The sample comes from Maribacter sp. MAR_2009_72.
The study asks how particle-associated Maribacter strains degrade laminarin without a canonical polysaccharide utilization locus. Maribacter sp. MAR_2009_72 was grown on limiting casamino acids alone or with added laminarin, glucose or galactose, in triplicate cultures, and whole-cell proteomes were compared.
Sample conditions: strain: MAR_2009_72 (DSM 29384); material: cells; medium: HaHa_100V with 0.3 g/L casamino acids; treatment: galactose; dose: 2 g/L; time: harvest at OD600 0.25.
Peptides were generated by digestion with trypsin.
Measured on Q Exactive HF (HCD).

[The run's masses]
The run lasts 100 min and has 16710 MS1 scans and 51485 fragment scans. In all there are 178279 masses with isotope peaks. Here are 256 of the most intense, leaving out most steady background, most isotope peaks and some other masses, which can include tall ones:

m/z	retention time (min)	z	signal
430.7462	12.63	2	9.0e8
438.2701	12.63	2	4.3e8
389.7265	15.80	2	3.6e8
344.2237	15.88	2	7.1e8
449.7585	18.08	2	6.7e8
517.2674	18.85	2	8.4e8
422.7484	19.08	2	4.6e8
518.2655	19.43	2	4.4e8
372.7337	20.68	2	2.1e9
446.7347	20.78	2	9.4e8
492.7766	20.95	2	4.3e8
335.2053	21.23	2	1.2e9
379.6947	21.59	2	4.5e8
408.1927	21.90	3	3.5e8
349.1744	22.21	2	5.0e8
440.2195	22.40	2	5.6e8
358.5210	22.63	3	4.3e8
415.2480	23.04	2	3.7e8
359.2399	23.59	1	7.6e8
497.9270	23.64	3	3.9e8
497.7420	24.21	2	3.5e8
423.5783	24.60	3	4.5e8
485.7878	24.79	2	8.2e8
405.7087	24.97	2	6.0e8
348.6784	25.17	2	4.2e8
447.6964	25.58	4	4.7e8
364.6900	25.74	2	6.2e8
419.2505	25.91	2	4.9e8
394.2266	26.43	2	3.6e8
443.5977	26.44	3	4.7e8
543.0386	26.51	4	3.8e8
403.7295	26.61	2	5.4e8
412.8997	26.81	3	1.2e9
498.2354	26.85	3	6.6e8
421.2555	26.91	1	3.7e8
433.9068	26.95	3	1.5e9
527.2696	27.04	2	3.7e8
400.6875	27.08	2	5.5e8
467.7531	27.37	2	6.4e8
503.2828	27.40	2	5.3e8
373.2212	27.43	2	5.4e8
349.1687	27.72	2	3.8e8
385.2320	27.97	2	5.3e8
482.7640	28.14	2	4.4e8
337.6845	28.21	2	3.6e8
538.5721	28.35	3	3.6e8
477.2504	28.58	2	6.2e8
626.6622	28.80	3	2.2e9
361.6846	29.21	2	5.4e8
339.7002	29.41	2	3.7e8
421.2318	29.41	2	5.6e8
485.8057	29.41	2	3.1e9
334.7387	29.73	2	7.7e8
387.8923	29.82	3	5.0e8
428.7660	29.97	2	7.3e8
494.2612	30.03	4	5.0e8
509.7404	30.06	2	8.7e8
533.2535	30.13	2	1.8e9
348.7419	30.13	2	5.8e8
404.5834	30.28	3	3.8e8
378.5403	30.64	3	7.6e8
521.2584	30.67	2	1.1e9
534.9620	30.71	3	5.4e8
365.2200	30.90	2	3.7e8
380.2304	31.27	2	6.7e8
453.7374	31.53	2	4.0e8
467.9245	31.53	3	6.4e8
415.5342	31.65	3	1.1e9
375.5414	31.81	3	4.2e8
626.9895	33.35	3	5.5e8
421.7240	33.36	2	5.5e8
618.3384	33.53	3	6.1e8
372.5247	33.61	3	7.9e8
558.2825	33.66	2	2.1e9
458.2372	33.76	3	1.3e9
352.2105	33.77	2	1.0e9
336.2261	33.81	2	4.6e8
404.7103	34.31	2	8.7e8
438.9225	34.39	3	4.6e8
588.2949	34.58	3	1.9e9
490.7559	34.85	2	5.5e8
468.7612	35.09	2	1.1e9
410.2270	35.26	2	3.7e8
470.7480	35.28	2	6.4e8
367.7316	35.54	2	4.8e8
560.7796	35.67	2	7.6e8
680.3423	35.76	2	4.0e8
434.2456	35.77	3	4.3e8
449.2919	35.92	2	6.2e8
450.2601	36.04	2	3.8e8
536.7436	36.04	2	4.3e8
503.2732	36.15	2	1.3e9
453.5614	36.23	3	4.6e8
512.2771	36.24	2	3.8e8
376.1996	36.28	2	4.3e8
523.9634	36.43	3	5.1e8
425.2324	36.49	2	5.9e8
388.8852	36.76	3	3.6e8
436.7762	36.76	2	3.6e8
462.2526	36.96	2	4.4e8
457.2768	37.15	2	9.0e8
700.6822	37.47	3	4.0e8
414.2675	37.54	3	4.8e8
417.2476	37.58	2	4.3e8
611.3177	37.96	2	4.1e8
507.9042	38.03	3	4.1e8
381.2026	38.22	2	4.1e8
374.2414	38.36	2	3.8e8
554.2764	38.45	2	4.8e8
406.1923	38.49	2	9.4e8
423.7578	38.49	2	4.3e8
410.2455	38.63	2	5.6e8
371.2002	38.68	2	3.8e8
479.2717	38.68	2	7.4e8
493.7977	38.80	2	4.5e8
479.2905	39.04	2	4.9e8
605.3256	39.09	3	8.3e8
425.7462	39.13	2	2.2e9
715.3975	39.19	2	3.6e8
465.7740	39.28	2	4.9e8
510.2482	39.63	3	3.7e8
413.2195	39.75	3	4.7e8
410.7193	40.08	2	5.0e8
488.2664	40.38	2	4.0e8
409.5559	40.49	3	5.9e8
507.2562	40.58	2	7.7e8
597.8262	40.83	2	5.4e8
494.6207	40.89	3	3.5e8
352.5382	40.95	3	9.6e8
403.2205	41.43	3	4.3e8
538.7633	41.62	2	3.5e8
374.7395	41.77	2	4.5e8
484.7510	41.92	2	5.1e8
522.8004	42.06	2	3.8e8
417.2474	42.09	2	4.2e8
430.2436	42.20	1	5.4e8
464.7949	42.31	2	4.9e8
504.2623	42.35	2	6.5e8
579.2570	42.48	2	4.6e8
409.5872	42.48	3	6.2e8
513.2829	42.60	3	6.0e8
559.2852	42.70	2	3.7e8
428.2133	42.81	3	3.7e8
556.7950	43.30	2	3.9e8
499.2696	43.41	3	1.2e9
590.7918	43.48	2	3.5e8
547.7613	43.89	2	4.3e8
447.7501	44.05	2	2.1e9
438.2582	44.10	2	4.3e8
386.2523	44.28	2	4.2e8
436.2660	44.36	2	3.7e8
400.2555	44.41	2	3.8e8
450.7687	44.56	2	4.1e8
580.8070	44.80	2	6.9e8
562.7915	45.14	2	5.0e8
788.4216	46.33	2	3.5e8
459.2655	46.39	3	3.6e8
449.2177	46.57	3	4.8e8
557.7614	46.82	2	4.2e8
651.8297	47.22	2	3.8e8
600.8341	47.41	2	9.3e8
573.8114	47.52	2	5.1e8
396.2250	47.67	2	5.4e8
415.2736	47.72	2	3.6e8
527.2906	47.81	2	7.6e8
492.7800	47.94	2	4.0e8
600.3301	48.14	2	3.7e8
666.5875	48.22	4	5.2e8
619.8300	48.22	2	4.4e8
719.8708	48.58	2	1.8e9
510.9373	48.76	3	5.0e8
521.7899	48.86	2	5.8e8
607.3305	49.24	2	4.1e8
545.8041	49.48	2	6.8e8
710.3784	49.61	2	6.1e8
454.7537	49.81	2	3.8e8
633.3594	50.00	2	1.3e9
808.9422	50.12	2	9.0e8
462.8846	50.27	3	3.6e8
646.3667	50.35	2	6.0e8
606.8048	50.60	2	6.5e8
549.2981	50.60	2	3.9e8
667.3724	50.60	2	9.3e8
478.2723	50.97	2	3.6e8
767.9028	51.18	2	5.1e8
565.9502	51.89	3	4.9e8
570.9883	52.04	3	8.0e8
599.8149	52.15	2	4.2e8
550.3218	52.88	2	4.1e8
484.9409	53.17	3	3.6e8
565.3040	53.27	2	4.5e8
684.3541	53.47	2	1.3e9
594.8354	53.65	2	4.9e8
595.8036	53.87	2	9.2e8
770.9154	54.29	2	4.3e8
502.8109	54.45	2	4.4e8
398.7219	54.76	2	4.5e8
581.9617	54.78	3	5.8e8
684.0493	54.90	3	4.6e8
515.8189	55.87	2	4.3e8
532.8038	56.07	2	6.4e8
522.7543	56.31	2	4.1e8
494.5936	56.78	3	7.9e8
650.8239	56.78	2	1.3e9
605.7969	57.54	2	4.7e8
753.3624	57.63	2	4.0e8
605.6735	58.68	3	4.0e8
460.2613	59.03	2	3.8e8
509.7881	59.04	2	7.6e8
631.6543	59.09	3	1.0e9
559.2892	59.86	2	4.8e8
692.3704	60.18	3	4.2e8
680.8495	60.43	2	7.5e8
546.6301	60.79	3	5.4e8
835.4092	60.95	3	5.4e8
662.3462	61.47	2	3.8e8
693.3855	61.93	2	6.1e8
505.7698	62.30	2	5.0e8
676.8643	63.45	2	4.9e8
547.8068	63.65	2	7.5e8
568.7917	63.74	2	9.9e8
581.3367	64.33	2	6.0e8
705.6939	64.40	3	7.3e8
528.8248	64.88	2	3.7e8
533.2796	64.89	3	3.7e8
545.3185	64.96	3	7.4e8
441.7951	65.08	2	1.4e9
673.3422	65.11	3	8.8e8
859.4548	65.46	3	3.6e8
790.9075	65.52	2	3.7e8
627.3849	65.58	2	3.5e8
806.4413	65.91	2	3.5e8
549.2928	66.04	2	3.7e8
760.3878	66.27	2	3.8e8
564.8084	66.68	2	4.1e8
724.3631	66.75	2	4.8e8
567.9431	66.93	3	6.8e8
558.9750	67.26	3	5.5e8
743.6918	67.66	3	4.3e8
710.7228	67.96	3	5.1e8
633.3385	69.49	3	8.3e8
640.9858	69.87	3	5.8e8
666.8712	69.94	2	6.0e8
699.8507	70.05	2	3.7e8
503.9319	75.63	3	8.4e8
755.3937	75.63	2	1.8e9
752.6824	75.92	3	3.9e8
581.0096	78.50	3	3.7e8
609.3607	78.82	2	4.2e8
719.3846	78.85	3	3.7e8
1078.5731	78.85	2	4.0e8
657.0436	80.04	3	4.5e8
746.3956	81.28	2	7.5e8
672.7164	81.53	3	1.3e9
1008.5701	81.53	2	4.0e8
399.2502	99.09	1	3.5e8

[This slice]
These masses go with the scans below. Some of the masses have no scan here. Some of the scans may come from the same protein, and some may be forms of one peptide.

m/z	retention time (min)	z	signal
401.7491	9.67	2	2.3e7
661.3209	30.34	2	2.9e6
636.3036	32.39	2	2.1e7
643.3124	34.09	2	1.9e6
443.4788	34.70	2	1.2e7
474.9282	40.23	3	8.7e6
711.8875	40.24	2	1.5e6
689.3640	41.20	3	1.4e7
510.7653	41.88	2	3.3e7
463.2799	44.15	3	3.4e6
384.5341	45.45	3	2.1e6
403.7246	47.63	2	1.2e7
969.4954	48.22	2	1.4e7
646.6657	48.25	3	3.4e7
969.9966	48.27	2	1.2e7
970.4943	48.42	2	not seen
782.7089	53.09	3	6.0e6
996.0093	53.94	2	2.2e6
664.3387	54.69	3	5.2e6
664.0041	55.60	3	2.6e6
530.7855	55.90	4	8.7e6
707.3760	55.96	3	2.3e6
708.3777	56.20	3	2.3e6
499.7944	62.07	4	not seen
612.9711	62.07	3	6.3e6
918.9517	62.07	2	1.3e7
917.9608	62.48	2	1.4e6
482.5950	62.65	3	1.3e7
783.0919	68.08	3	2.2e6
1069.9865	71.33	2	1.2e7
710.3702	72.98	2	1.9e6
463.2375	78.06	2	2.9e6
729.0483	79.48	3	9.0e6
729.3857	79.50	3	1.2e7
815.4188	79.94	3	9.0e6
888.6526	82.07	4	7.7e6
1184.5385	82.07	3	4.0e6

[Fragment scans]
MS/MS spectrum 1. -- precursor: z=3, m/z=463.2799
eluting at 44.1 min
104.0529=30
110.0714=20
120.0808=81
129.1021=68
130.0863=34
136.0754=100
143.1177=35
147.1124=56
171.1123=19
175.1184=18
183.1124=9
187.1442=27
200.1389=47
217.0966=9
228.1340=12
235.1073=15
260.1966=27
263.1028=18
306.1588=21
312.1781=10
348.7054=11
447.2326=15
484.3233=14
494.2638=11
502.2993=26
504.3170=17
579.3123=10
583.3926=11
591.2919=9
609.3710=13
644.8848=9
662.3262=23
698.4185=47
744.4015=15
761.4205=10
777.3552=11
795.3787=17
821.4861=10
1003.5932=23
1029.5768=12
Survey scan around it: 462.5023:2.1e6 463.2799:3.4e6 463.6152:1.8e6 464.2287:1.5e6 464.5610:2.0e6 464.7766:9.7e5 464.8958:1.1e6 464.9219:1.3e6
Likeliest peptide: VATLPYRDVIIK [90%]
Fragment assignments: 147.1124 [y1] | 260.1966 [y2] | 187.1442 [y3++] | 1003.5932 [y8] | 502.2993 [y8++] | 609.3710 [y10++] | 644.8848 [y11++] | 171.1123 [b2] | 129.1021 [y1-H2O] | 130.0863 [y1-NH3] | 143.1177 [a2] | 744.4015 [PYRDVI internal] | 136.0754 [imm(Y)]

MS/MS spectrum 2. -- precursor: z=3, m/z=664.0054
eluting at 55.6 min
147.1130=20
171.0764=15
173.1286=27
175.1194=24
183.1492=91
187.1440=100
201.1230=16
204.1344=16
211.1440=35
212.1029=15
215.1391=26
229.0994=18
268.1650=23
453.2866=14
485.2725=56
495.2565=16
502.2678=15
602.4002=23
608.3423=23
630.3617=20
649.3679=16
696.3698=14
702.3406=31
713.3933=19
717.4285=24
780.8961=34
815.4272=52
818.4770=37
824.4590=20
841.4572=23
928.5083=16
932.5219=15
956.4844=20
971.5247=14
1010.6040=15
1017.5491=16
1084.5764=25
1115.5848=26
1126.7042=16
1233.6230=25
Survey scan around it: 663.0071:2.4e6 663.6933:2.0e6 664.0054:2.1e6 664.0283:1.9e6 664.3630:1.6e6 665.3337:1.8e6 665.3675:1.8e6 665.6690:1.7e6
Likeliest peptide: TINTPMVTDNWDLSVKR [90%]
Fragment assignments: 175.1194 [y1] | 602.4002 [y5] | 717.4285 [y6] | 1017.5491 [y8] | 1233.6230 [y10] | 780.8961 [y13++] | 215.1391 [b2] | 187.1440 [a2]

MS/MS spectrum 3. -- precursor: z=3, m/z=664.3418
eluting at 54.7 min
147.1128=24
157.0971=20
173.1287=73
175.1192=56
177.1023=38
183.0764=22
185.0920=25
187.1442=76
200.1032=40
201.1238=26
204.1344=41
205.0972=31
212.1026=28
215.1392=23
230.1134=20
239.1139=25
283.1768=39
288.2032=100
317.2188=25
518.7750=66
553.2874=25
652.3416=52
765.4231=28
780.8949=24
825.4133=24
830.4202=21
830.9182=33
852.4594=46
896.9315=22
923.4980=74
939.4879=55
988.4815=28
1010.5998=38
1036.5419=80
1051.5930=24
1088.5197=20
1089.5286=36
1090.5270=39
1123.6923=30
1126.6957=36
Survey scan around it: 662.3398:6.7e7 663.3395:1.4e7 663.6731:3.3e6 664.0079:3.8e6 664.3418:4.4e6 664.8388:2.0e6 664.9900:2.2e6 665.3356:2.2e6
Likeliest peptide: TINTPMVTDNWDLSVKR as its M+1 isotope [50%]
Fragment assignments: 175.1192 [y1] | 780.8949 [y13++] | 215.1392 [b2] | 187.1442 [a2]

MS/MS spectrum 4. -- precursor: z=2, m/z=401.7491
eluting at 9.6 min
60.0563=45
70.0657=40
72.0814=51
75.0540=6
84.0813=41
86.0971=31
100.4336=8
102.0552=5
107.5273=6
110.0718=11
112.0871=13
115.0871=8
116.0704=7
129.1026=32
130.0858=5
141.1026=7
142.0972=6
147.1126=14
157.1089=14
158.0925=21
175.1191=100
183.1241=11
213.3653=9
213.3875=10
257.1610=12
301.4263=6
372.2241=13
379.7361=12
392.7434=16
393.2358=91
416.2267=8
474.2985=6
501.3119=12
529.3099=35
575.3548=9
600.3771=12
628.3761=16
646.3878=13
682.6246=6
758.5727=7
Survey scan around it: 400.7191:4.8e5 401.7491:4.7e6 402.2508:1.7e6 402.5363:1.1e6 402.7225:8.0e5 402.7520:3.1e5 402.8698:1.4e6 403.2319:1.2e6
Likeliest peptide: RATSIVR [99%]
Fragment assignments: 175.1191 [y1] | 474.2985 [y4] | 575.3548 [y5] | 646.3878 [y6] | 416.2267 [b4] | 529.3099 [b5] | 628.3761 [b6] | 157.1089 [y1-H2O] | 158.0925 [y1-NH3] | 257.1610 [y2-NH3] | 501.3119 [a5] | 392.7434 [prec-H2O++] | 393.2358 [prec-NH3++] | 72.0814 [imm(V)] | 86.0971 [imm(L/I)] | 112.0871 [imm(R-NH3)]

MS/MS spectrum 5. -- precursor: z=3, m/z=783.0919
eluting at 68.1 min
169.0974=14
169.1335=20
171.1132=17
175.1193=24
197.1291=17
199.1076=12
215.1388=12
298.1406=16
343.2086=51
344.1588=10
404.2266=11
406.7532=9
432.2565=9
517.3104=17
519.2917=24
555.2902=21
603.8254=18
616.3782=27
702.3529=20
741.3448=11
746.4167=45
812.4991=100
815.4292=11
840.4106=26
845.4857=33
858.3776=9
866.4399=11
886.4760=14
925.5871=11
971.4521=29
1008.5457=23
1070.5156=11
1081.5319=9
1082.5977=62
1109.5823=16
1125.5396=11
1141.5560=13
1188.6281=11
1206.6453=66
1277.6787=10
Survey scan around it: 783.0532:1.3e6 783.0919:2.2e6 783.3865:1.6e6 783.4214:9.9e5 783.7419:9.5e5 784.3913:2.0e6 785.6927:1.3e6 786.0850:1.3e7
Likeliest peptide: FKYLEDVETPAELPVVISAAR [90%]
Fragment assignments: 175.1193 [y1] | 404.2266 [y4] | 517.3104 [y5] | 616.3782 [y6] | 812.4991 [y8] | 406.7532 [y8++] | 925.5871 [y9] | 1125.5396 [b9] | 866.4399 [b15++] | 298.1406 [PAE internal]

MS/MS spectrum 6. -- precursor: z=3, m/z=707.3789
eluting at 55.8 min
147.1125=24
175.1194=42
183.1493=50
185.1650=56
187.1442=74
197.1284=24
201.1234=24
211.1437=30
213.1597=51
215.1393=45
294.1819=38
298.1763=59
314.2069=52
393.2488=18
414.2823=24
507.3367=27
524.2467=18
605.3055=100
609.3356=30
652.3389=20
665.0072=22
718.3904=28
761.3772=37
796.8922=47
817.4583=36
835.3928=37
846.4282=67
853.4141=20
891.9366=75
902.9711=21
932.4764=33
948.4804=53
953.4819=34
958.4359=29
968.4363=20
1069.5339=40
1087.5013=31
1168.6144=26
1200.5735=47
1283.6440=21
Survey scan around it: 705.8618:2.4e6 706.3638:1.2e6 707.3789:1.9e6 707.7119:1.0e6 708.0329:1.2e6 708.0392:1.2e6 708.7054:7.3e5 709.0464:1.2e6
Likeliest peptide: ITTIVATHDVHDVLPFADR [99%]
Fragment assignments: 175.1194 [y1] | 605.3055 [y5] | 718.3904 [y6] | 817.4583 [y7] | 932.4764 [y8] | 1168.6144 [y10] | 1283.6440 [y11] | 761.3772 [y13++] | 796.8922 [y14++] | 846.4282 [y15++] | 902.9711 [y16++] | 215.1393 [b2] | 652.3389 [b12++] | 197.1284 [b2-H2O] | 298.1763 [b3-H2O] | 187.1442 [a2] | 183.1493 [LP-CO internal] | 185.1650 [IV-CO internal] | 211.1437 [LP internal] | 213.1597 [IV internal] | 314.2069 [TIV internal]

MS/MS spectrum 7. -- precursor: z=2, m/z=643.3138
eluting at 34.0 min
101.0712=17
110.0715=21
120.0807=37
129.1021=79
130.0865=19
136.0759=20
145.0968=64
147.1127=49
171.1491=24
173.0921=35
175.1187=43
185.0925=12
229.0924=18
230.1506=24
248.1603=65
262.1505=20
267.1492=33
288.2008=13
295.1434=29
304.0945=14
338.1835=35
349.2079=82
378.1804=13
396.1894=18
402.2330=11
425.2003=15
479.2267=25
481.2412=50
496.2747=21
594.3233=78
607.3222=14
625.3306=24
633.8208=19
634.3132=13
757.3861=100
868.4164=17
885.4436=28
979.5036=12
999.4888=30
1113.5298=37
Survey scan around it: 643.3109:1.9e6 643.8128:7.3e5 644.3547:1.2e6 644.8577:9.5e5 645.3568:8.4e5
Likeliest peptide: TANNQYLE[Methyl]YR [90%]
Fragment assignments: 175.1187 [y1] | 338.1835 [y2] | 481.2412 [y3] | 594.3233 [y4] | 757.3861 [y5] | 885.4436 [y6] | 999.4888 [y7] | 1113.5298 [y8] | 173.0921 [b2] | 868.4164 [y6-NH3] | 145.0968 [a2] | 229.0924 [NN internal] | 101.0712 [imm(Q)] | 136.0759 [imm(Y)]

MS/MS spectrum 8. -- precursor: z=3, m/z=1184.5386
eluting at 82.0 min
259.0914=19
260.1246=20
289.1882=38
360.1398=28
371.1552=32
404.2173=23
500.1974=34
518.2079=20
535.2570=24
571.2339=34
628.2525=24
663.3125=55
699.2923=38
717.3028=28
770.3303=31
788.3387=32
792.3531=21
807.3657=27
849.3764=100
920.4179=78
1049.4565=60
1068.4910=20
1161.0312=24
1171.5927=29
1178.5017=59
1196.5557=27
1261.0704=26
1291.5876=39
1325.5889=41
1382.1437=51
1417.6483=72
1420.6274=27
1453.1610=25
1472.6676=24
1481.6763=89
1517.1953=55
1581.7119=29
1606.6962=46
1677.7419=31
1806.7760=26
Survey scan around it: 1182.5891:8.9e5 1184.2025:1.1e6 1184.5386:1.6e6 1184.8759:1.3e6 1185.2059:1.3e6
Likeliest peptide: SATEEAGAALEEAGESLKEAGEELEEAGEGAMDAAK as its M+1 isotope [99%]
Fragment assignments: 289.1882 [y3] | 404.2173 [y4] | 535.2570 [y5] | 663.3125 [y7] | 792.3531 [y8] | 849.3764 [y9] | 920.4179 [y10] | 1049.4565 [y11] | 1178.5017 [y12] | 1291.5876 [y13] | 1420.6274 [y14] | 1606.6962 [y16] | 1677.7419 [y17] | 1806.7760 [y18] | 1161.0312 [y23++] | 1196.5557 [y24++] | 1261.0704 [y25++] | 1325.5889 [y26++] | 1382.1437 [y27++] | 1417.6483 [y28++] | 1453.1610 [y29++] | 1481.6763 [y30++] | 1517.1953 [y31++] | 1581.7119 [y32++] | 260.1246 [b3] | 518.2079 [b5] | 717.3028 [b8] | 788.3387 [b9] | 1472.6676 [y30-H2O++] | 371.1552 [b4-H2O] | 500.1974 [b5-H2O] | 571.2339 [b6-H2O] | 628.2525 [b7-H2O] | 699.2923 [b8-H2O] | 770.3303 [b9-H2O] | 259.0914 [EE internal] | 360.1398 [TEE internal]

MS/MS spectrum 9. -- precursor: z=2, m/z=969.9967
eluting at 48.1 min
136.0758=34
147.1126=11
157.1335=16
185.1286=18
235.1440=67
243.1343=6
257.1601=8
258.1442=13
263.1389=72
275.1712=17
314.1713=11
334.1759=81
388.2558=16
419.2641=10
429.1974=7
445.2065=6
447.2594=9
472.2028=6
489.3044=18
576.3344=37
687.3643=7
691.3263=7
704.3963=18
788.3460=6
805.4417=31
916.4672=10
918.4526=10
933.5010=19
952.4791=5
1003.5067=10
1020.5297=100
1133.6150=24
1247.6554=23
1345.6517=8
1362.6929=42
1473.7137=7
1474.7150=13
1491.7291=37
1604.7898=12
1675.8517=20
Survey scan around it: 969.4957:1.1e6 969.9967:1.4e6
Likeliest peptide: YVALEDNLSQTQSTLQK as its M+1 isotope [99%]
Fragment assignments: 147.1126 [y1] | 275.1712 [y2] | 388.2558 [y3] | 489.3044 [y4] | 576.3344 [y5] | 704.3963 [y6] | 805.4417 [y7] | 933.5010 [y8] | 1020.5297 [y9] | 1133.6150 [y10] | 1247.6554 [y11] | 1362.6929 [y12] | 1491.7291 [y13] | 1675.8517 [y15] | 263.1389 [b2] | 334.1759 [b3] | 447.2594 [b4] | 691.3263 [b6] | 918.4526 [b8] | 257.1601 [y2-H2O] | 258.1442 [y2-NH3] | 687.3643 [y6-NH3] | 916.4672 [y8-NH3] | 1003.5067 [y9-NH3] | 1473.7137 [y13-H2O] | 1474.7150 [y13-NH3] | 788.3460 [b7-NH3] | 235.1440 [a2] | 419.2641 [a4] | 157.1335 [AL-CO internal] | 185.1286 [AL internal] | 243.1343 [LE internal] | 314.1713 [ALE internal] | 429.1974 [ALED internal] | 445.2065 [SQTQ internal] | 472.2028 [LEDN internal] | 136.0758 [imm(Y)]

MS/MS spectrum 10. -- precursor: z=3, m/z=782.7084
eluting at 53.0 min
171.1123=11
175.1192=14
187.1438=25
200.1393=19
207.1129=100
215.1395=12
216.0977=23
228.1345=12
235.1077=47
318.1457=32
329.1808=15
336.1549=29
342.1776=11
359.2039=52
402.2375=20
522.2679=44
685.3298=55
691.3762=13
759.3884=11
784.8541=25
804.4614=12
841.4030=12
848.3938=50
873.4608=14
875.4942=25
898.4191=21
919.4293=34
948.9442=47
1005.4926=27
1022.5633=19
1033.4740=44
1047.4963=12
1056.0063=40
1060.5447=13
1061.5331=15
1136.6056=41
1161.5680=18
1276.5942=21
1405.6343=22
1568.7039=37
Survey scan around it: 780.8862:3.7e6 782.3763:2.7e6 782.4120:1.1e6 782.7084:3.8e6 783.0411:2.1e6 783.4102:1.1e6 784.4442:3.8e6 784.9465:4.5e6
Likeliest peptide: AYTLTNIYEDKNAYYYPSR as its M+1 isotope [99%]
Fragment assignments: 175.1192 [y1] | 359.2039 [y3] | 522.2679 [y4] | 685.3298 [y5] | 848.3938 [y6] | 919.4293 [y7] | 1033.4740 [y8] | 1161.5680 [y9] | 1276.5942 [y10] | 1405.6343 [y11] | 1568.7039 [y12] | 784.8541 [y12++] | 841.4030 [y13++] | 898.4191 [y14++] | 948.9442 [y15++] | 1005.4926 [y16++] | 1056.0063 [y17++] | 235.1077 [b2] | 336.1549 [b3] | 342.1776 [y3-NH3] | 1047.4963 [y17-NH3++] | 318.1457 [b3-H2O] | 207.1129 [a2] | 187.1438 [TL-CO internal] | 200.1393 [NI-CO internal] | 215.1395 [TL internal] | 216.0977 [TN internal] | 228.1345 [NI internal] | 329.1808 [LTN internal]

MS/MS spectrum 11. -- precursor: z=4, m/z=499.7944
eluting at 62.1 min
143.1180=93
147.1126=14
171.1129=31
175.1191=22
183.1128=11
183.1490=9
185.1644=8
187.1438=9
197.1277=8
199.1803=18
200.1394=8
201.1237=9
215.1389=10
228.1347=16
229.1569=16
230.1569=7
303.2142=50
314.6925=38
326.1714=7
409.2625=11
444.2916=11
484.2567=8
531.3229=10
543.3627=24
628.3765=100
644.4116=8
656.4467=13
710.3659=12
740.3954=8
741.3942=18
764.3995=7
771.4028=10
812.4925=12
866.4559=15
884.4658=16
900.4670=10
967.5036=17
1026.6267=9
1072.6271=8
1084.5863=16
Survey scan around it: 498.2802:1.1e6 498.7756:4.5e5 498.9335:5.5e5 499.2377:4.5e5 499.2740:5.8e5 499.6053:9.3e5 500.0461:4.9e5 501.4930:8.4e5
Likeliest peptide: AVGLEEEIKTIAIPLDKR as its M+1 isotope [90%]
Fragment assignments: 175.1191 [y1] | 303.2142 [y2] | 531.3229 [y4] | 628.3765 [y5] | 314.6925 [y5++] | 812.4925 [y7] | 1026.6267 [y9] | 171.1129 [b2] | 228.1347 [b3] | 143.1180 [a2] | 200.1394 [a3] | 187.1438 [TI-CO internal] | 197.1277 [TI-H2O internal] | 215.1389 [TI internal] | 326.1714 [PLD internal]

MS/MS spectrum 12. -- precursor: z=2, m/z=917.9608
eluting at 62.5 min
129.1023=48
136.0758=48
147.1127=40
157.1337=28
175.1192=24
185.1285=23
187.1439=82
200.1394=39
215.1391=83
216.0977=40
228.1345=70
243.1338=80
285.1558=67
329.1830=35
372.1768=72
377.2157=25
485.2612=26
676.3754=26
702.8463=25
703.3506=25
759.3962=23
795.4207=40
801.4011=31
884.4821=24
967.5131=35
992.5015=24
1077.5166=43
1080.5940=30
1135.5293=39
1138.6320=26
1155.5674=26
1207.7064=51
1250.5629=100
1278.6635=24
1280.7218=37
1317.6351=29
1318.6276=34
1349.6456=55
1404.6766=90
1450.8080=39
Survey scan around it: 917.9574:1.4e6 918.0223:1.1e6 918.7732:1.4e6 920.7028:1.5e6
Likeliest peptide: TINTPMVTDNWDLSVK as its M+1 isotope [80%]
Fragment assignments: 147.1127 [y1] | 1077.5166 [y9] | 1404.6766 [y12] | 702.8463 [y12++] | 215.1391 [b2] | 329.1830 [b3] | 129.1023 [y1-H2O] | 187.1439 [a2] | 703.3506 [y12++ iso1]

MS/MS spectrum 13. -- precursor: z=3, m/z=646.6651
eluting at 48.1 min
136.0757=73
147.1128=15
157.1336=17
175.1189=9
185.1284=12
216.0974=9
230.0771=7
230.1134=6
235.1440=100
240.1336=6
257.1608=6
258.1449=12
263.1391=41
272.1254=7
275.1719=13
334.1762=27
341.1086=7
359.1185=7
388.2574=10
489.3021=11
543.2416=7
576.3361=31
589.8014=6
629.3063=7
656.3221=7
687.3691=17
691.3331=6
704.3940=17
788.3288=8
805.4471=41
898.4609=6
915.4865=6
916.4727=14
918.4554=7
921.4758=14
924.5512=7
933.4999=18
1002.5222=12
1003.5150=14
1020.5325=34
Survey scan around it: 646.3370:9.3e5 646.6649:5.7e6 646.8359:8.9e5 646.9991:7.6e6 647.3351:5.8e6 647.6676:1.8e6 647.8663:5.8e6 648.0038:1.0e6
Likeliest peptide: YVALEDNLSQTQSTLQK [99%]
Fragment assignments: 147.1128 [y1] | 275.1719 [y2] | 388.2574 [y3] | 489.3021 [y4] | 576.3361 [y5] | 704.3940 [y6] | 805.4471 [y7] | 933.4999 [y8] | 1020.5325 [y9] | 263.1391 [b2] | 334.1762 [b3] | 691.3331 [b6] | 918.4554 [b8] | 257.1608 [y2-H2O] | 258.1449 [y2-NH3] | 687.3691 [y6-NH3] | 915.4865 [y8-H2O] | 916.4727 [y8-NH3] | 1002.5222 [y9-H2O] | 1003.5150 [y9-NH3] | 235.1440 [a2] | 157.1336 [AL-CO internal] | 185.1284 [AL internal] | 216.0974 [SQ internal] | 230.0771 [DN internal] | 230.1134 [QT internal] | 341.1086 [EDN-H2O internal] | 359.1185 [EDN internal] | 136.0757 [imm(Y)]

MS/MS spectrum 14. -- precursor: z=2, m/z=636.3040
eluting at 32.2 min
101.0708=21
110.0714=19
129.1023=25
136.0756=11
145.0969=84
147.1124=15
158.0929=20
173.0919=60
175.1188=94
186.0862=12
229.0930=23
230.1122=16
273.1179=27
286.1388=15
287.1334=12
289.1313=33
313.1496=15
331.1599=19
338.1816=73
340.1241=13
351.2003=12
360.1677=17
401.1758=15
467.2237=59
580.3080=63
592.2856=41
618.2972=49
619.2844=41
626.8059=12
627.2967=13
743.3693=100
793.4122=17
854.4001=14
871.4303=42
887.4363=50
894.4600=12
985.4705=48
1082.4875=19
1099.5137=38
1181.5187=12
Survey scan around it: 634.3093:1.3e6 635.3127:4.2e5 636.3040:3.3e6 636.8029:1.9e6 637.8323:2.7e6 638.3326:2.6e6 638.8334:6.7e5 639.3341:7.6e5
Compared with scan 7, this peptide measures about 14.02 Da lighter. The peaks in common include scan 7's b2, y1 and y2. Shifted by that mass: scan 7's y3 to 467.2237, y4 to 580.3080, y5 to 743.3693, y6 to 871.4303, y7 to 985.4705.
Likeliest peptide: TANNQYLEYR [99%]
Fragment assignments: 175.1188 [y1] | 338.1816 [y2] | 467.2237 [y3] | 580.3080 [y4] | 743.3693 [y5] | 871.4303 [y6] | 985.4705 [y7] | 1099.5137 [y8] | 173.0919 [b2] | 287.1334 [b3] | 401.1758 [b4] | 158.0929 [y1-NH3] | 854.4001 [y6-NH3] | 1082.4875 [y8-NH3] | 145.0969 [a2] | 627.2967 [prec-H2O++] | 186.0862 [AN internal] | 229.0930 [NN internal] | 101.0708 [imm(Q)] | 136.0756 [imm(Y)]

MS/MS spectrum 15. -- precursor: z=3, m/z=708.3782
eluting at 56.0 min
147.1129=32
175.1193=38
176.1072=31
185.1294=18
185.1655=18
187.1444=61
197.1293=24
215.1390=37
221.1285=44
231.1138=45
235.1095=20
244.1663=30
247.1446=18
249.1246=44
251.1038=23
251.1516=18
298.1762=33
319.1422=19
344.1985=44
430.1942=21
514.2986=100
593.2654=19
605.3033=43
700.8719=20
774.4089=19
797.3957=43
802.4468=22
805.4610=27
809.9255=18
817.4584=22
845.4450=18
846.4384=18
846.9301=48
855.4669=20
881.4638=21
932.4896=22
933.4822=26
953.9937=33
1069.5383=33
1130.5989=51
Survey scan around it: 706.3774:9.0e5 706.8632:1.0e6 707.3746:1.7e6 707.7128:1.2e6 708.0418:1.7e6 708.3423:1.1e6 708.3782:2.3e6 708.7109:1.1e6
Likeliest peptide: ITTIVATHDVHDVLPFADR as its M+3 isotope [90%]
Fragment assignments: 175.1193 [y1] | 605.3033 [y5] | 817.4584 [y7] | 932.4896 [y8] | 1069.5383 [y9] | 846.4384 [y15++] | 215.1390 [b2] | 197.1293 [b2-H2O] | 298.1762 [b3-H2O] | 187.1444 [a2]

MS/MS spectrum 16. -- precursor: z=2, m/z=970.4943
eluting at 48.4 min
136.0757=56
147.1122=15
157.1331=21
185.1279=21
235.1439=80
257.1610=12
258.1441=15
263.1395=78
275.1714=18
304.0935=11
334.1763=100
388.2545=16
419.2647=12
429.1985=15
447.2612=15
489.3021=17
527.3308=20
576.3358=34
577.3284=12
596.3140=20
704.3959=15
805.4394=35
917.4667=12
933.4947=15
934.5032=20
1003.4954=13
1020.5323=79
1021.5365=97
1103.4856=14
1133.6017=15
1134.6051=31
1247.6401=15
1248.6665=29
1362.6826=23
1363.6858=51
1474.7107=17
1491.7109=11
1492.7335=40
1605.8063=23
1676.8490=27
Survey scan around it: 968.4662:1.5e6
Likeliest peptide: YVALEDNLSQTQSTLQK as its M+2 isotope [85%]; else YVALEDN[Deamidated]LSQTQSTLQK as its M+1 isotope [15%]
Fragment assignments (best match): 147.1122 [y1] | 275.1714 [y2] | 388.2545 [y3] | 489.3021 [y4] | 576.3358 [y5] | 704.3959 [y6] | 805.4394 [y7] | 933.4947 [y8] | 1020.5323 [y9] | 1133.6017 [y10] | 1247.6401 [y11] | 1362.6826 [y12] | 1491.7109 [y13] | 263.1395 [b2] | 334.1763 [b3] | 447.2612 [b4] | 257.1610 [y2-H2O] | 258.1441 [y2-NH3] | 1003.4954 [y9-NH3] | 1474.7107 [y13-NH3] | 235.1439 [a2] | 419.2647 [a4] | 157.1331 [AL-CO internal] | 185.1279 [AL internal] | 429.1985 [ALED internal] | 136.0757 [imm(Y)] | 934.5032 [y8 iso1] | 1021.5365 [y9 iso1] | 1134.6051 [y10 iso1] | 1363.6858 [y12 iso1]

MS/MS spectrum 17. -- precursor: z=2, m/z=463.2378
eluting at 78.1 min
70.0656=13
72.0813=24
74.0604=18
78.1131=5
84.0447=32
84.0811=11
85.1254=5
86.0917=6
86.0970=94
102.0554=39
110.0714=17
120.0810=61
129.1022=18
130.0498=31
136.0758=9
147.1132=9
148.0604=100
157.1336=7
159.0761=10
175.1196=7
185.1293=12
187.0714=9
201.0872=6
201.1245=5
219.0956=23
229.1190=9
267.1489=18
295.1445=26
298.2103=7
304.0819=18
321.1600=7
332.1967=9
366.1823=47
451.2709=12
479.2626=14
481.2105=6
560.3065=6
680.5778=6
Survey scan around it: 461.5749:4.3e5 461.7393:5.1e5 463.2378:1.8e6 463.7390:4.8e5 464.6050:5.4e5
Likeliest peptide: FFALLDAE [80%]
Fragment assignments: 148.0604 [y1] | 219.0956 [y2] | 295.1445 [b2] | 366.1823 [b3] | 479.2626 [b4] | 130.0498 [y1-H2O] | 201.0872 [y2-H2O] | 267.1489 [a2] | 451.2709 [a4] | 157.1336 [AL-CO internal] | 159.0761 [DA-CO internal] | 185.1293 [AL internal] | 187.0714 [DA internal] | 201.1245 [LD-CO internal] | 229.1190 [LD internal] | 298.2103 [ALL internal] | 332.1967 [FAL internal] | 84.0447 [imm(E-H2O)] | 86.0970 [imm(L/I)] | 102.0554 [imm(E)] | 120.0810 [imm(F)]

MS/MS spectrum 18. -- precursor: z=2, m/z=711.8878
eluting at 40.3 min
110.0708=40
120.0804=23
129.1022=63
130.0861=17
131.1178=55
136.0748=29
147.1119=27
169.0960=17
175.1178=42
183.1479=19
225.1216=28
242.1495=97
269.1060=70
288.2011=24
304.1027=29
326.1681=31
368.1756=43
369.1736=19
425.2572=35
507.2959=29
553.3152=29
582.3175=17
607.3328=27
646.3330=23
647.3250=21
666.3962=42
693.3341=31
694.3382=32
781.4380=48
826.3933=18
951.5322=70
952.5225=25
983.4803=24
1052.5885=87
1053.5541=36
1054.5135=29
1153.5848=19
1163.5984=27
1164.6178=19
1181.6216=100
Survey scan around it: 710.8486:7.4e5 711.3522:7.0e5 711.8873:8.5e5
Likeliest peptide: LQETGLDIQHIR [99%]
Fragment assignments: 175.1178 [y1] | 288.2011 [y2] | 425.2572 [y3] | 553.3152 [y4] | 666.3962 [y5] | 781.4380 [y6] | 951.5322 [y8] | 1052.5885 [y9] | 1181.6216 [y10] | 242.1495 [b2] | 1163.5984 [y10-H2O] | 1164.6178 [y10-NH3] | 582.3175 [y10-H2O++] | 646.3330 [y11-H2O++] | 225.1216 [b2-NH3] | 110.0708 [imm(H)]

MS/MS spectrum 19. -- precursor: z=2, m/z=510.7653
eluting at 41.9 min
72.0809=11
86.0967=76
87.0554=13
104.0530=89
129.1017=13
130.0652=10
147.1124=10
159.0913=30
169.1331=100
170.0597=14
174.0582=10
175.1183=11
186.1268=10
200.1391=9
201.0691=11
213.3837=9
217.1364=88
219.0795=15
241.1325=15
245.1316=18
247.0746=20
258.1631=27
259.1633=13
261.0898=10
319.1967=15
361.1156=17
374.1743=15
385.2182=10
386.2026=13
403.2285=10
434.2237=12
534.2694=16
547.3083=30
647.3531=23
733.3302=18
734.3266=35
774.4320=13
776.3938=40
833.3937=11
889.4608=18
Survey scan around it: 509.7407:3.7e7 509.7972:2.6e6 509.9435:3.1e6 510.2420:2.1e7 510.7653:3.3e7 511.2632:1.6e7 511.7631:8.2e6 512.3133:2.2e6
Likeliest peptide: LMELMQQK [99%]
Fragment assignments: 147.1124 [y1] | 403.2285 [y3] | 534.2694 [y4] | 647.3531 [y5] | 776.3938 [y6] | 245.1316 [b2] | 374.1743 [b3] | 129.1017 [y1-H2O] | 385.2182 [y3-H2O] | 386.2026 [y3-NH3] | 217.1364 [a2] | 261.0898 [ME internal] | 86.0967 [imm(L/I)] | 104.0530 [imm(M)]

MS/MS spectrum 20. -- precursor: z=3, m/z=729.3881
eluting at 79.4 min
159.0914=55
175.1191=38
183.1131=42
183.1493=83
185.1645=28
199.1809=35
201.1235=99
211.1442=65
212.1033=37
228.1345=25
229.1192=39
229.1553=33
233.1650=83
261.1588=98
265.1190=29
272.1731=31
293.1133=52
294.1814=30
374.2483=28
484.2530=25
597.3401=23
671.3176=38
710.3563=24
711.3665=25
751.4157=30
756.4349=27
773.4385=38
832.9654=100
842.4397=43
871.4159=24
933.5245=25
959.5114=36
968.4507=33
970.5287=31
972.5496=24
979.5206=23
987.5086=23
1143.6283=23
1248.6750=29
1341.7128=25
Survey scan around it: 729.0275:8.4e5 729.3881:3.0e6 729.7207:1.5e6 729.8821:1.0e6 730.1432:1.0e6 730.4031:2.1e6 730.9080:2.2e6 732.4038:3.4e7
Likeliest peptide: EVYEPILEELKTYGINFK as its M+1 isotope [90%]
Fragment assignments: 294.1814 [y2] | 261.1588 [y4++] | 842.4397 [y7] | 970.5287 [y8] | 1341.7128 [y11] | 832.9654 [y14++] | 229.1192 [b2] | 201.1235 [a2]

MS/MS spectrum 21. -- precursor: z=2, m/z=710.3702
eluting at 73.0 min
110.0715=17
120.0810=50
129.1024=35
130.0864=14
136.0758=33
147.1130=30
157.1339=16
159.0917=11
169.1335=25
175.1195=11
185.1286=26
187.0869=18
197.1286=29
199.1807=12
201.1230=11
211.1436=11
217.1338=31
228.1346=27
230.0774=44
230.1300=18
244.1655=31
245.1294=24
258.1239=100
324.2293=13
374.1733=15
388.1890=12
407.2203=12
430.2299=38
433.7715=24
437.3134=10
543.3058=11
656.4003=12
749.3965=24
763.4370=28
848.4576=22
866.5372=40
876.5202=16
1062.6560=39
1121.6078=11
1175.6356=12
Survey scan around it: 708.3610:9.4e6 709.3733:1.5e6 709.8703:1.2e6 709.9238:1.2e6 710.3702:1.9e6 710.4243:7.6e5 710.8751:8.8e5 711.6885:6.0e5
Likeliest peptide: DNLDLVWGVYPK as its M+1 isotope [85%]
Fragment assignments: 147.1130 [y1] | 244.1655 [y2] | 749.3965 [y6] | 848.4576 [y7] | 230.0774 [b2] | 129.1024 [y1-H2O] | 130.0864 [y1-NH3] | 136.0758 [imm(Y)] | 159.0917 [imm(W)]

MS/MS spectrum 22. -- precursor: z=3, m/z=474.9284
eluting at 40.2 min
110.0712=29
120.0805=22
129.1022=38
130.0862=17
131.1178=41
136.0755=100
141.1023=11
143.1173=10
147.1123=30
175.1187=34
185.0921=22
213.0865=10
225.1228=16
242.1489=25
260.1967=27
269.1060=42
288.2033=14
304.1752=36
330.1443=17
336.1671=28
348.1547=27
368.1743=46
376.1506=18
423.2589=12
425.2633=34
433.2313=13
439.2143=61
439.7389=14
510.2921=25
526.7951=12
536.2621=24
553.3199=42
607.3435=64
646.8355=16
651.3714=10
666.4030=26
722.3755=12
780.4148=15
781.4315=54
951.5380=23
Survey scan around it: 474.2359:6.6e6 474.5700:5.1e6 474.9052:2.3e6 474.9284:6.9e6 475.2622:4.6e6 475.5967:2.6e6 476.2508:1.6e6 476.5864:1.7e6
Same neutral mass as scan 18, in a different charge state and at about the same time. Recurring here: scan 18's b2, y1, y2, y3, y4, y5, y6 and y8.
Likeliest peptide: LQETGLDIQHIR [99%]
Fragment assignments: 175.1187 [y1] | 288.2033 [y2] | 425.2633 [y3] | 553.3199 [y4] | 666.4030 [y5] | 781.4315 [y6] | 951.5380 [y8] | 526.7951 [y9++] | 242.1489 [b2] | 646.8355 [y11-NH3++] | 225.1228 [b2-NH3] | 110.0712 [imm(H)]
Probable second peptide in the scan: MHVAPYDPSYLK [z=3] - 147.1123 [y1] | 260.1967 [y2] | 269.1060 [b2] | 368.1743 [b3] | 423.2589 [y3] | 439.2143 [b4] | 510.2921 [y4] | 536.2621 [b5] | 607.3435 [y5] | 722.3755 [y6]

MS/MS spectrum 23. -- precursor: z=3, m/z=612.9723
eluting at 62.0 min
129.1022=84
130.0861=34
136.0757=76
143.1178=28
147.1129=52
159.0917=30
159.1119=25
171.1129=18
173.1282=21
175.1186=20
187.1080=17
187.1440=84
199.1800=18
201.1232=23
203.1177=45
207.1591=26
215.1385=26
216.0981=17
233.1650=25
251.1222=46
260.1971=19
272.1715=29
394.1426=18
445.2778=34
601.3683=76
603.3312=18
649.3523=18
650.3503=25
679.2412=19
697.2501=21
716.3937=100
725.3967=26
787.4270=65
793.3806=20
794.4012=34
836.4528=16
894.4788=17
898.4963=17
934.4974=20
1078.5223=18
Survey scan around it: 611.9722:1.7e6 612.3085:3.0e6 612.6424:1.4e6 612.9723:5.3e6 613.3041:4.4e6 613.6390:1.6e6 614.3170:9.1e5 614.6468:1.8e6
Likeliest peptide: TINTPMVTDN[Deamidated]WDLSVK as its M+2 isotope [35%]; else TIN[Deamidated]TPMVTDNWDLSVK as its M+2 isotope [10%]
Fragment assignments (best match): 147.1129 [y1] | 1078.5223 [y9] | 215.1385 [b2] | 129.1022 [y1-H2O] | 130.0861 [y1-NH3] | 187.1440 [a2] | 159.0917 [imm(W)]

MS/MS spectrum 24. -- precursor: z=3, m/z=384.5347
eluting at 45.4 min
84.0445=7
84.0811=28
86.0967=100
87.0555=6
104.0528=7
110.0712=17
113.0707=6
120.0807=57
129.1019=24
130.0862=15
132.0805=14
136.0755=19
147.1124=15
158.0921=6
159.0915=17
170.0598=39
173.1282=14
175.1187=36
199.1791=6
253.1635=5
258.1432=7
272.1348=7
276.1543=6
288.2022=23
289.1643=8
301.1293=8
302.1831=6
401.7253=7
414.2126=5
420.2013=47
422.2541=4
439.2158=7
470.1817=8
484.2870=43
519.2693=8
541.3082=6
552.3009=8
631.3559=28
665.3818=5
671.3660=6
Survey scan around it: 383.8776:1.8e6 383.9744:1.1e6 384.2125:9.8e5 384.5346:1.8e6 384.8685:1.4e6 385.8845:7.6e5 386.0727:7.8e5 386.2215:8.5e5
Likeliest peptide: WYHLLYEK [99%]
Fragment assignments: 147.1124 [y1] | 276.1543 [y2] | 439.2158 [y3] | 552.3009 [y4] | 665.3818 [y5] | 401.7253 [y6++] | 129.1019 [y1-H2O] | 130.0862 [y1-NH3] | 258.1432 [y2-H2O] | 414.2126 [YHL internal] | 84.0445 [imm(E-H2O)] | 84.0811 [imm(K-NH3)] | 86.0967 [imm(L/I)] | 110.0712 [imm(H)] | 136.0755 [imm(Y)] | 159.0915 [imm(W)]
Probable second peptide in the scan: LRVDFVMNR [z=3] - 175.1187 [y1] | 420.2013 [y3] | 484.2870 [b4] | 519.2693 [y4] | 631.3559 [b5]

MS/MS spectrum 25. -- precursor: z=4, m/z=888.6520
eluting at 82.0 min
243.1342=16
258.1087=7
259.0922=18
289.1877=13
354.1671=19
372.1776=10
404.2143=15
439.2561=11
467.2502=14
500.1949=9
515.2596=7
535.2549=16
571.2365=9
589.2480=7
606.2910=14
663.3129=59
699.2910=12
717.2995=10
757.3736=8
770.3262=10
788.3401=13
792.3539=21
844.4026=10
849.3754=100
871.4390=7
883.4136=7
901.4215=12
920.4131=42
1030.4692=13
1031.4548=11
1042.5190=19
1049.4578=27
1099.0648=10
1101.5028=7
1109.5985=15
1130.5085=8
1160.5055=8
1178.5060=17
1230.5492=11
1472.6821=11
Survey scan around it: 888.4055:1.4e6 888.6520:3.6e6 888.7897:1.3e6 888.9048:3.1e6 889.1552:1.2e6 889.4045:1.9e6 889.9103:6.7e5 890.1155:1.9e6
Likeliest peptide: SATEEAGAALEEAGESLKEAGEELEEAGEGAMDAAK as its M+1 isotope [90%]
Fragment assignments: 289.1877 [y3] | 404.2143 [y4] | 535.2549 [y5] | 606.2910 [y6] | 663.3129 [y7] | 792.3539 [y8] | 849.3754 [y9] | 920.4131 [y10] | 1049.4578 [y11] | 1178.5060 [y12] | 589.2480 [b6] | 717.2995 [b8] | 788.3401 [b9] | 901.4215 [b10] | 1030.4692 [b11] | 1230.5492 [b13] | 1130.5085 [b23++] | 1031.4548 [y11-H2O] | 1472.6821 [y30-H2O++] | 500.1949 [b5-H2O] | 571.2365 [b6-H2O] | 699.2910 [b8-H2O] | 770.3262 [b9-H2O] | 883.4136 [b10-H2O] | 243.1342 [LE internal] | 258.1087 [EAG internal] | 259.0922 [EE internal] | 354.1671 [LEE-H2O internal] | 372.1776 [LEE internal]

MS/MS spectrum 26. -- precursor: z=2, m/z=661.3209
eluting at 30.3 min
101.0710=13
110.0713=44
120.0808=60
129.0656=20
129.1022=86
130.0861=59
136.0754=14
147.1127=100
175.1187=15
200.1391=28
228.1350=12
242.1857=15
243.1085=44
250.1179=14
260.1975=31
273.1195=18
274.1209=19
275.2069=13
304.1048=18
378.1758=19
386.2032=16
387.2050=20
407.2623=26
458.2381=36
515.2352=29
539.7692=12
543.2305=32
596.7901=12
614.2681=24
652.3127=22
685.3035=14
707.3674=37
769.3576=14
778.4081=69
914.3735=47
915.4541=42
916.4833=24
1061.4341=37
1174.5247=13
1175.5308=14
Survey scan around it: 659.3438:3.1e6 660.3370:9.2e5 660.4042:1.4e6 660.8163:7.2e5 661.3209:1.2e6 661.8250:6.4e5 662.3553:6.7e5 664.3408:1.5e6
Likeliest peptide: unidentified

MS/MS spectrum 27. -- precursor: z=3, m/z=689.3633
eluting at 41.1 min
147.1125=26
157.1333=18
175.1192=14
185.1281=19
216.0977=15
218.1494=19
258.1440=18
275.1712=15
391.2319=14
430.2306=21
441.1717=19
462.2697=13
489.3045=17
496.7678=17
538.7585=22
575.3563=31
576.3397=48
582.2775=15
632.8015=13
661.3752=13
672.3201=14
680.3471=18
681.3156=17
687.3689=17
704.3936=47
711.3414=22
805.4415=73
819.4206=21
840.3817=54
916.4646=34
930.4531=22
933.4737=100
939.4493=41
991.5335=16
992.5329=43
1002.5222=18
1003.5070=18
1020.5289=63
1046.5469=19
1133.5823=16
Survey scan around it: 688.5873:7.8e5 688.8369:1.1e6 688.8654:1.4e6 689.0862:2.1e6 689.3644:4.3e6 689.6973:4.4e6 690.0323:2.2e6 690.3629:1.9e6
Against scan 13, the neutral mass is about 128.09 Da heavier. Shared peaks include that scan's y1, y2, y4, y5, y7 and y9. Moved by the same mass: that scan's b2 to 391.2319 (b3 here), b3 to 462.2697 (b4 here), b6 to 819.4206 (b7 here), b8 to 1046.5469 (b9 here).
Likeliest peptide: KYVALEDNLSQTQSTLQK [99%]
Fragment assignments: 147.1125 [y1] | 275.1712 [y2] | 489.3045 [y4] | 576.3397 [y5] | 805.4415 [y7] | 1020.5289 [y9] | 391.2319 [b3] | 462.2697 [b4] | 575.3563 [b5] | 704.3936 [b6] | 819.4206 [b7] | 933.4737 [b8] | 1046.5469 [b9] | 1133.5823 [b10] | 258.1440 [y2-NH3] | 916.4646 [y8-NH3] | 1002.5222 [y9-H2O] | 1003.5070 [y9-NH3] | 687.3689 [b6-NH3] | 157.1333 [AL-CO internal] | 185.1281 [AL internal] | 216.0977 [SQ internal] | 430.2306 [LSQT internal]

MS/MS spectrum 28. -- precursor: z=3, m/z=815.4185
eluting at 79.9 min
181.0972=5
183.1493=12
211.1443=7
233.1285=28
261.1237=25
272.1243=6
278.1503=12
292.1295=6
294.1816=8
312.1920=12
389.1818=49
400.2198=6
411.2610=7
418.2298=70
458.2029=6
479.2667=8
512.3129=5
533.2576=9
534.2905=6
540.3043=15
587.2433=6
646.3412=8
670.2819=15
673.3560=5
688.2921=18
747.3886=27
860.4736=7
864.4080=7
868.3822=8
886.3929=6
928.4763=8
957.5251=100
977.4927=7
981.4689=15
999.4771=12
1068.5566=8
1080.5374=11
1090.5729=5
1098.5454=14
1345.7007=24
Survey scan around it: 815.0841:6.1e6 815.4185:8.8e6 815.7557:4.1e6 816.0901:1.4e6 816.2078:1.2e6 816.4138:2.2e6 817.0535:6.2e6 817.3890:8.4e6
Likeliest peptide: unassigned

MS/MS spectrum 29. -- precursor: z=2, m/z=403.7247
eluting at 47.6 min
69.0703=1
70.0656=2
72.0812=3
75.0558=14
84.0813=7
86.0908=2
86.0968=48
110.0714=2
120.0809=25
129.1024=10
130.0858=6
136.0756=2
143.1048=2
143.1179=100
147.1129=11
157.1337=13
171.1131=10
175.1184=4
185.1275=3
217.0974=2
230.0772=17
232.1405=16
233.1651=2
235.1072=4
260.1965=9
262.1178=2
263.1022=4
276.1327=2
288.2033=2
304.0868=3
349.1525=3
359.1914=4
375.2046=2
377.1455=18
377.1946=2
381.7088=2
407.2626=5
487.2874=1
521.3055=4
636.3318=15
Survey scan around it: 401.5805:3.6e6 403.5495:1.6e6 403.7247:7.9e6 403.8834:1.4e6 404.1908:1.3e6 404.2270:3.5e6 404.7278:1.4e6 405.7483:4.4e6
Likeliest peptide: GIDNFLK [98%]
Fragment assignments: 147.1129 [y1] | 260.1965 [y2] | 407.2626 [y3] | 521.3055 [y4] | 636.3318 [y5] | 171.1131 [b2] | 129.1024 [y1-H2O] | 130.0858 [y1-NH3] | 143.1179 [a2] | 230.0772 [DN internal] | 262.1178 [NF internal] | 375.2046 [NFL internal] | 377.1455 [DNF internal] | 84.0813 [imm(K-NH3)] | 86.0968 [imm(L/I)] | 120.0809 [imm(F)]

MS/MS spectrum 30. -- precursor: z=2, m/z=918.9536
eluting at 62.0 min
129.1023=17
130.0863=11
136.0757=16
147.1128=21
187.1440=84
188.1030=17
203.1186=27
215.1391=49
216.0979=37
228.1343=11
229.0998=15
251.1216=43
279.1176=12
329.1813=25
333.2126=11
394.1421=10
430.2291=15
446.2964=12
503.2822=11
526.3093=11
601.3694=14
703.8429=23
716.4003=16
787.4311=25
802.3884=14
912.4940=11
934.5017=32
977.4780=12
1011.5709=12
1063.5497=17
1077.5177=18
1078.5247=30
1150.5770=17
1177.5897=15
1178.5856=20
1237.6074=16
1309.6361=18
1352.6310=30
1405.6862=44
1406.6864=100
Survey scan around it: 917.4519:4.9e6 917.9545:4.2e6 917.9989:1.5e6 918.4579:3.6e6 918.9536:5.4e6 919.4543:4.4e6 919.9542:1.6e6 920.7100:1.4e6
Likeliest peptide: TINTPMVTDN[Deamidated]WDLSVK as its M+2 isotope [90%]
Fragment assignments: 147.1128 [y1] | 333.2126 [y3] | 446.2964 [y4] | 1177.5897 [y10] | 1405.6862 [y12] | 215.1391 [b2] | 329.1813 [b3] | 430.2291 [b4] | 129.1023 [y1-H2O] | 130.0863 [y1-NH3] | 187.1440 [a2] | 1178.5856 [y10 iso1] | 1406.6864 [y12 iso1]

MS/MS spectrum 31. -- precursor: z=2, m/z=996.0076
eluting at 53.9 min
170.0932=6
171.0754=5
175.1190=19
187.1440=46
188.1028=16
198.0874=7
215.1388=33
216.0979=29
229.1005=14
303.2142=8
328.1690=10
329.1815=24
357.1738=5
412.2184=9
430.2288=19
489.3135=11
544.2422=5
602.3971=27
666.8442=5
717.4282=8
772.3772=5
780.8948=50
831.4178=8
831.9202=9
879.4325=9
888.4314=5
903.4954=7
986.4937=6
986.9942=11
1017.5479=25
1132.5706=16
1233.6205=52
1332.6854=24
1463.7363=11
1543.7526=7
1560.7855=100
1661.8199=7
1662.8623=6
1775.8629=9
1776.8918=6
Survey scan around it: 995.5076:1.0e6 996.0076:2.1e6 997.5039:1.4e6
Likeliest peptide: TINTPMVTDNWDLSVKR as its M+1 isotope [99%]
Fragment assignments: 175.1190 [y1] | 303.2142 [y2] | 489.3135 [y4] | 602.3971 [y5] | 717.4282 [y6] | 903.4954 [y7] | 1017.5479 [y8] | 1132.5706 [y9] | 1233.6205 [y10] | 1332.6854 [y11] | 666.8442 [y11++] | 1463.7363 [y12] | 1560.7855 [y13] | 780.8948 [y13++] | 1661.8199 [y14] | 831.4178 [y14++] | 1775.8629 [y15] | 888.4314 [y15++] | 215.1388 [b2] | 329.1815 [b3] | 430.2288 [b4] | 1543.7526 [y13-NH3] | 772.3772 [y13-NH3++] | 879.4325 [y15-H2O++] | 412.2184 [b4-H2O] | 187.1440 [a2] | 986.4937 [prec-H2O++] | 986.9942 [prec-NH3++] | 188.1028 [NT-CO internal] | 198.0874 [NT-H2O internal] | 216.0979 [NT internal] | 229.1005 [PM internal] | 328.1690 [PMV internal] | 544.2422 [PMVTD internal] | 831.9202 [y14++ iso1]

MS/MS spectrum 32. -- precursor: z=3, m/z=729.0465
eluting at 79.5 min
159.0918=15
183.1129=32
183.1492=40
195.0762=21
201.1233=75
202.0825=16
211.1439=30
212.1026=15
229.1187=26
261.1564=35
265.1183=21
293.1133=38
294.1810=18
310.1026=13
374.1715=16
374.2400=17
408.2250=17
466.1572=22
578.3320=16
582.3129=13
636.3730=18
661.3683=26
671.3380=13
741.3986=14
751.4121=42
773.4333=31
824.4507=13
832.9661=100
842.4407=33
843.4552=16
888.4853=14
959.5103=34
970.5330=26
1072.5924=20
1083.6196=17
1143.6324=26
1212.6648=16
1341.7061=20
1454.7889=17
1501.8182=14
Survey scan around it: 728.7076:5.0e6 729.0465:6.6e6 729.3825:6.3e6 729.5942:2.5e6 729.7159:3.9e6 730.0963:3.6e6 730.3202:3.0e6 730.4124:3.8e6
Likeliest peptide: EVYEPILEELKTYGINFK [90%]
Fragment assignments: 294.1810 [y2] | 408.2250 [y3] | 261.1564 [y4++] | 578.3320 [y5] | 741.3986 [y6] | 842.4407 [y7] | 970.5330 [y8] | 1083.6196 [y9] | 1212.6648 [y10] | 1341.7061 [y11] | 1454.7889 [y12] | 832.9661 [y14++] | 229.1187 [b2] | 824.4507 [y14-NH3++] | 888.4853 [y15-H2O++] | 374.1715 [b3-H2O] | 201.1233 [a2] | 183.1492 [PI-CO internal] | 211.1439 [PI internal] | 265.1183 [TY internal] | 293.1133 [YE internal] | 582.3129 [PILEE internal]

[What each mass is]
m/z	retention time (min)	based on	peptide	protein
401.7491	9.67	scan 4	RATSIVR	Chemotaxis protein MotB (A0A1H4S5H4)
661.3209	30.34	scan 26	unknown	-
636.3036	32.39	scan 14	TANNQYLEYR	-
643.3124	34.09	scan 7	TANNQYLE[Methyl]YR	-
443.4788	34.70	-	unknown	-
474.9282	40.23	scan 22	LQETGLDIQHIR	Cellulose synthase family protein (A0ABU7IUR6)
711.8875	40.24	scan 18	LQETGLDIQHIR	Cellulose synthase family protein (A0ABU7IUR6)
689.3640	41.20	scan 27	KYVALEDNLSQTQSTLQK	Chemotaxis protein MotB (A0A1H4S5H4)
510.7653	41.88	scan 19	LMELMQQK	-
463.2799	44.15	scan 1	VATLPYRDVIIK	-
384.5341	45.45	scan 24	WYHLLYEK	-
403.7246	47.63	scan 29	GIDNFLK	-
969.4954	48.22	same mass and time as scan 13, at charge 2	YVALEDNLSQTQSTLQK	Chemotaxis protein MotB (A0A1H4S5H4)
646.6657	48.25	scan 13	YVALEDNLSQTQSTLQK	Chemotaxis protein MotB (A0A1H4S5H4)
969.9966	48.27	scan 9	YVALEDNLSQTQSTLQK as its M+1 isotope	Chemotaxis protein MotB (A0A1H4S5H4)
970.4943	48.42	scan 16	YVALEDNLSQTQSTLQK as its M+2 isotope	Chemotaxis protein MotB (A0A1H4S5H4)
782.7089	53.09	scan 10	AYTLTNIYEDKNAYYYPSR as its M+1 isotope	-
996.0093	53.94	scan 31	TINTPMVTDNWDLSVKR as its M+1 isotope	Chemotaxis protein MotB (A0A1H4S5H4)
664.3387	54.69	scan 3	TINTPMVTDNWDLSVKR as its M+1 isotope (only a guess)	Chemotaxis protein MotB (A0A1H4S5H4), if the peptide is right
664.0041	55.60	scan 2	TINTPMVTDNWDLSVKR	Chemotaxis protein MotB (A0A1H4S5H4)
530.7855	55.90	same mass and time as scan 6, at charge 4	ITTIVATHDVHDVLPFADR	-
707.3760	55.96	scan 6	ITTIVATHDVHDVLPFADR	-
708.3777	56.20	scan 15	ITTIVATHDVHDVLPFADR as its M+3 isotope	-
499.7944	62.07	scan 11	AVGLEEEIKTIAIPLDKR as its M+1 isotope	-
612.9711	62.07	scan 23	TINTPMVTDN[Deamidated]WDLSVK as its M+2 isotope (only a guess)	Chemotaxis protein MotB (A0A1H4S5H4), if the peptide is right
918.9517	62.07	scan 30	TINTPMVTDN[Deamidated]WDLSVK as its M+2 isotope	Chemotaxis protein MotB (A0A1H4S5H4)
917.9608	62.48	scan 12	TINTPMVTDNWDLSVK as its M+1 isotope (uncertain)	Chemotaxis protein MotB (A0A1H4S5H4), if the peptide is right
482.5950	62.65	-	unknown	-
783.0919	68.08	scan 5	FKYLEDVETPAELPVVISAAR	Cellulose synthase family protein (A0ABU7IUR6)
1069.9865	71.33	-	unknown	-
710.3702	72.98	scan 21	DNLDLVWGVYPK as its M+1 isotope	-
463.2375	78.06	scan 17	FFALLDAE (uncertain)	Chemotaxis protein MotB (A0A1H4S5H4), if the peptide is right
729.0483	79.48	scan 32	EVYEPILEELKTYGINFK	-
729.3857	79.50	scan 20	EVYEPILEELKTYGINFK as its M+1 isotope	-
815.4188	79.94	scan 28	unknown	-
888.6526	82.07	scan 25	SATEEAGAALEEAGESLKEAGEELEEAGEGAMDAAK as its M+1 isotope	-
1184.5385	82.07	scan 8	SATEEAGAALEEAGESLKEAGEELEEAGEGAMDAAK as its M+1 isotope	-

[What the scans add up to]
- Scans 2, 4, 9, 13, 16, 27, 30 and 31: 5 peptides of Chemotaxis protein MotB (SAMN05192540_3062, A0A1H4S5H4, Maribacter dokdonensis). These scans cover residues 23-40 and 194-216 of its 276 residues. Scans 3, 12, 17 and 23 may belong here too.
- Scans 5, 18 and 22: 2 peptides of Cellulose synthase family protein (V1I91_10945, A0ABU7IUR6, Maribacter cobaltidurans). These scans cover residues 111-122 and 257-277 of its 494 residues.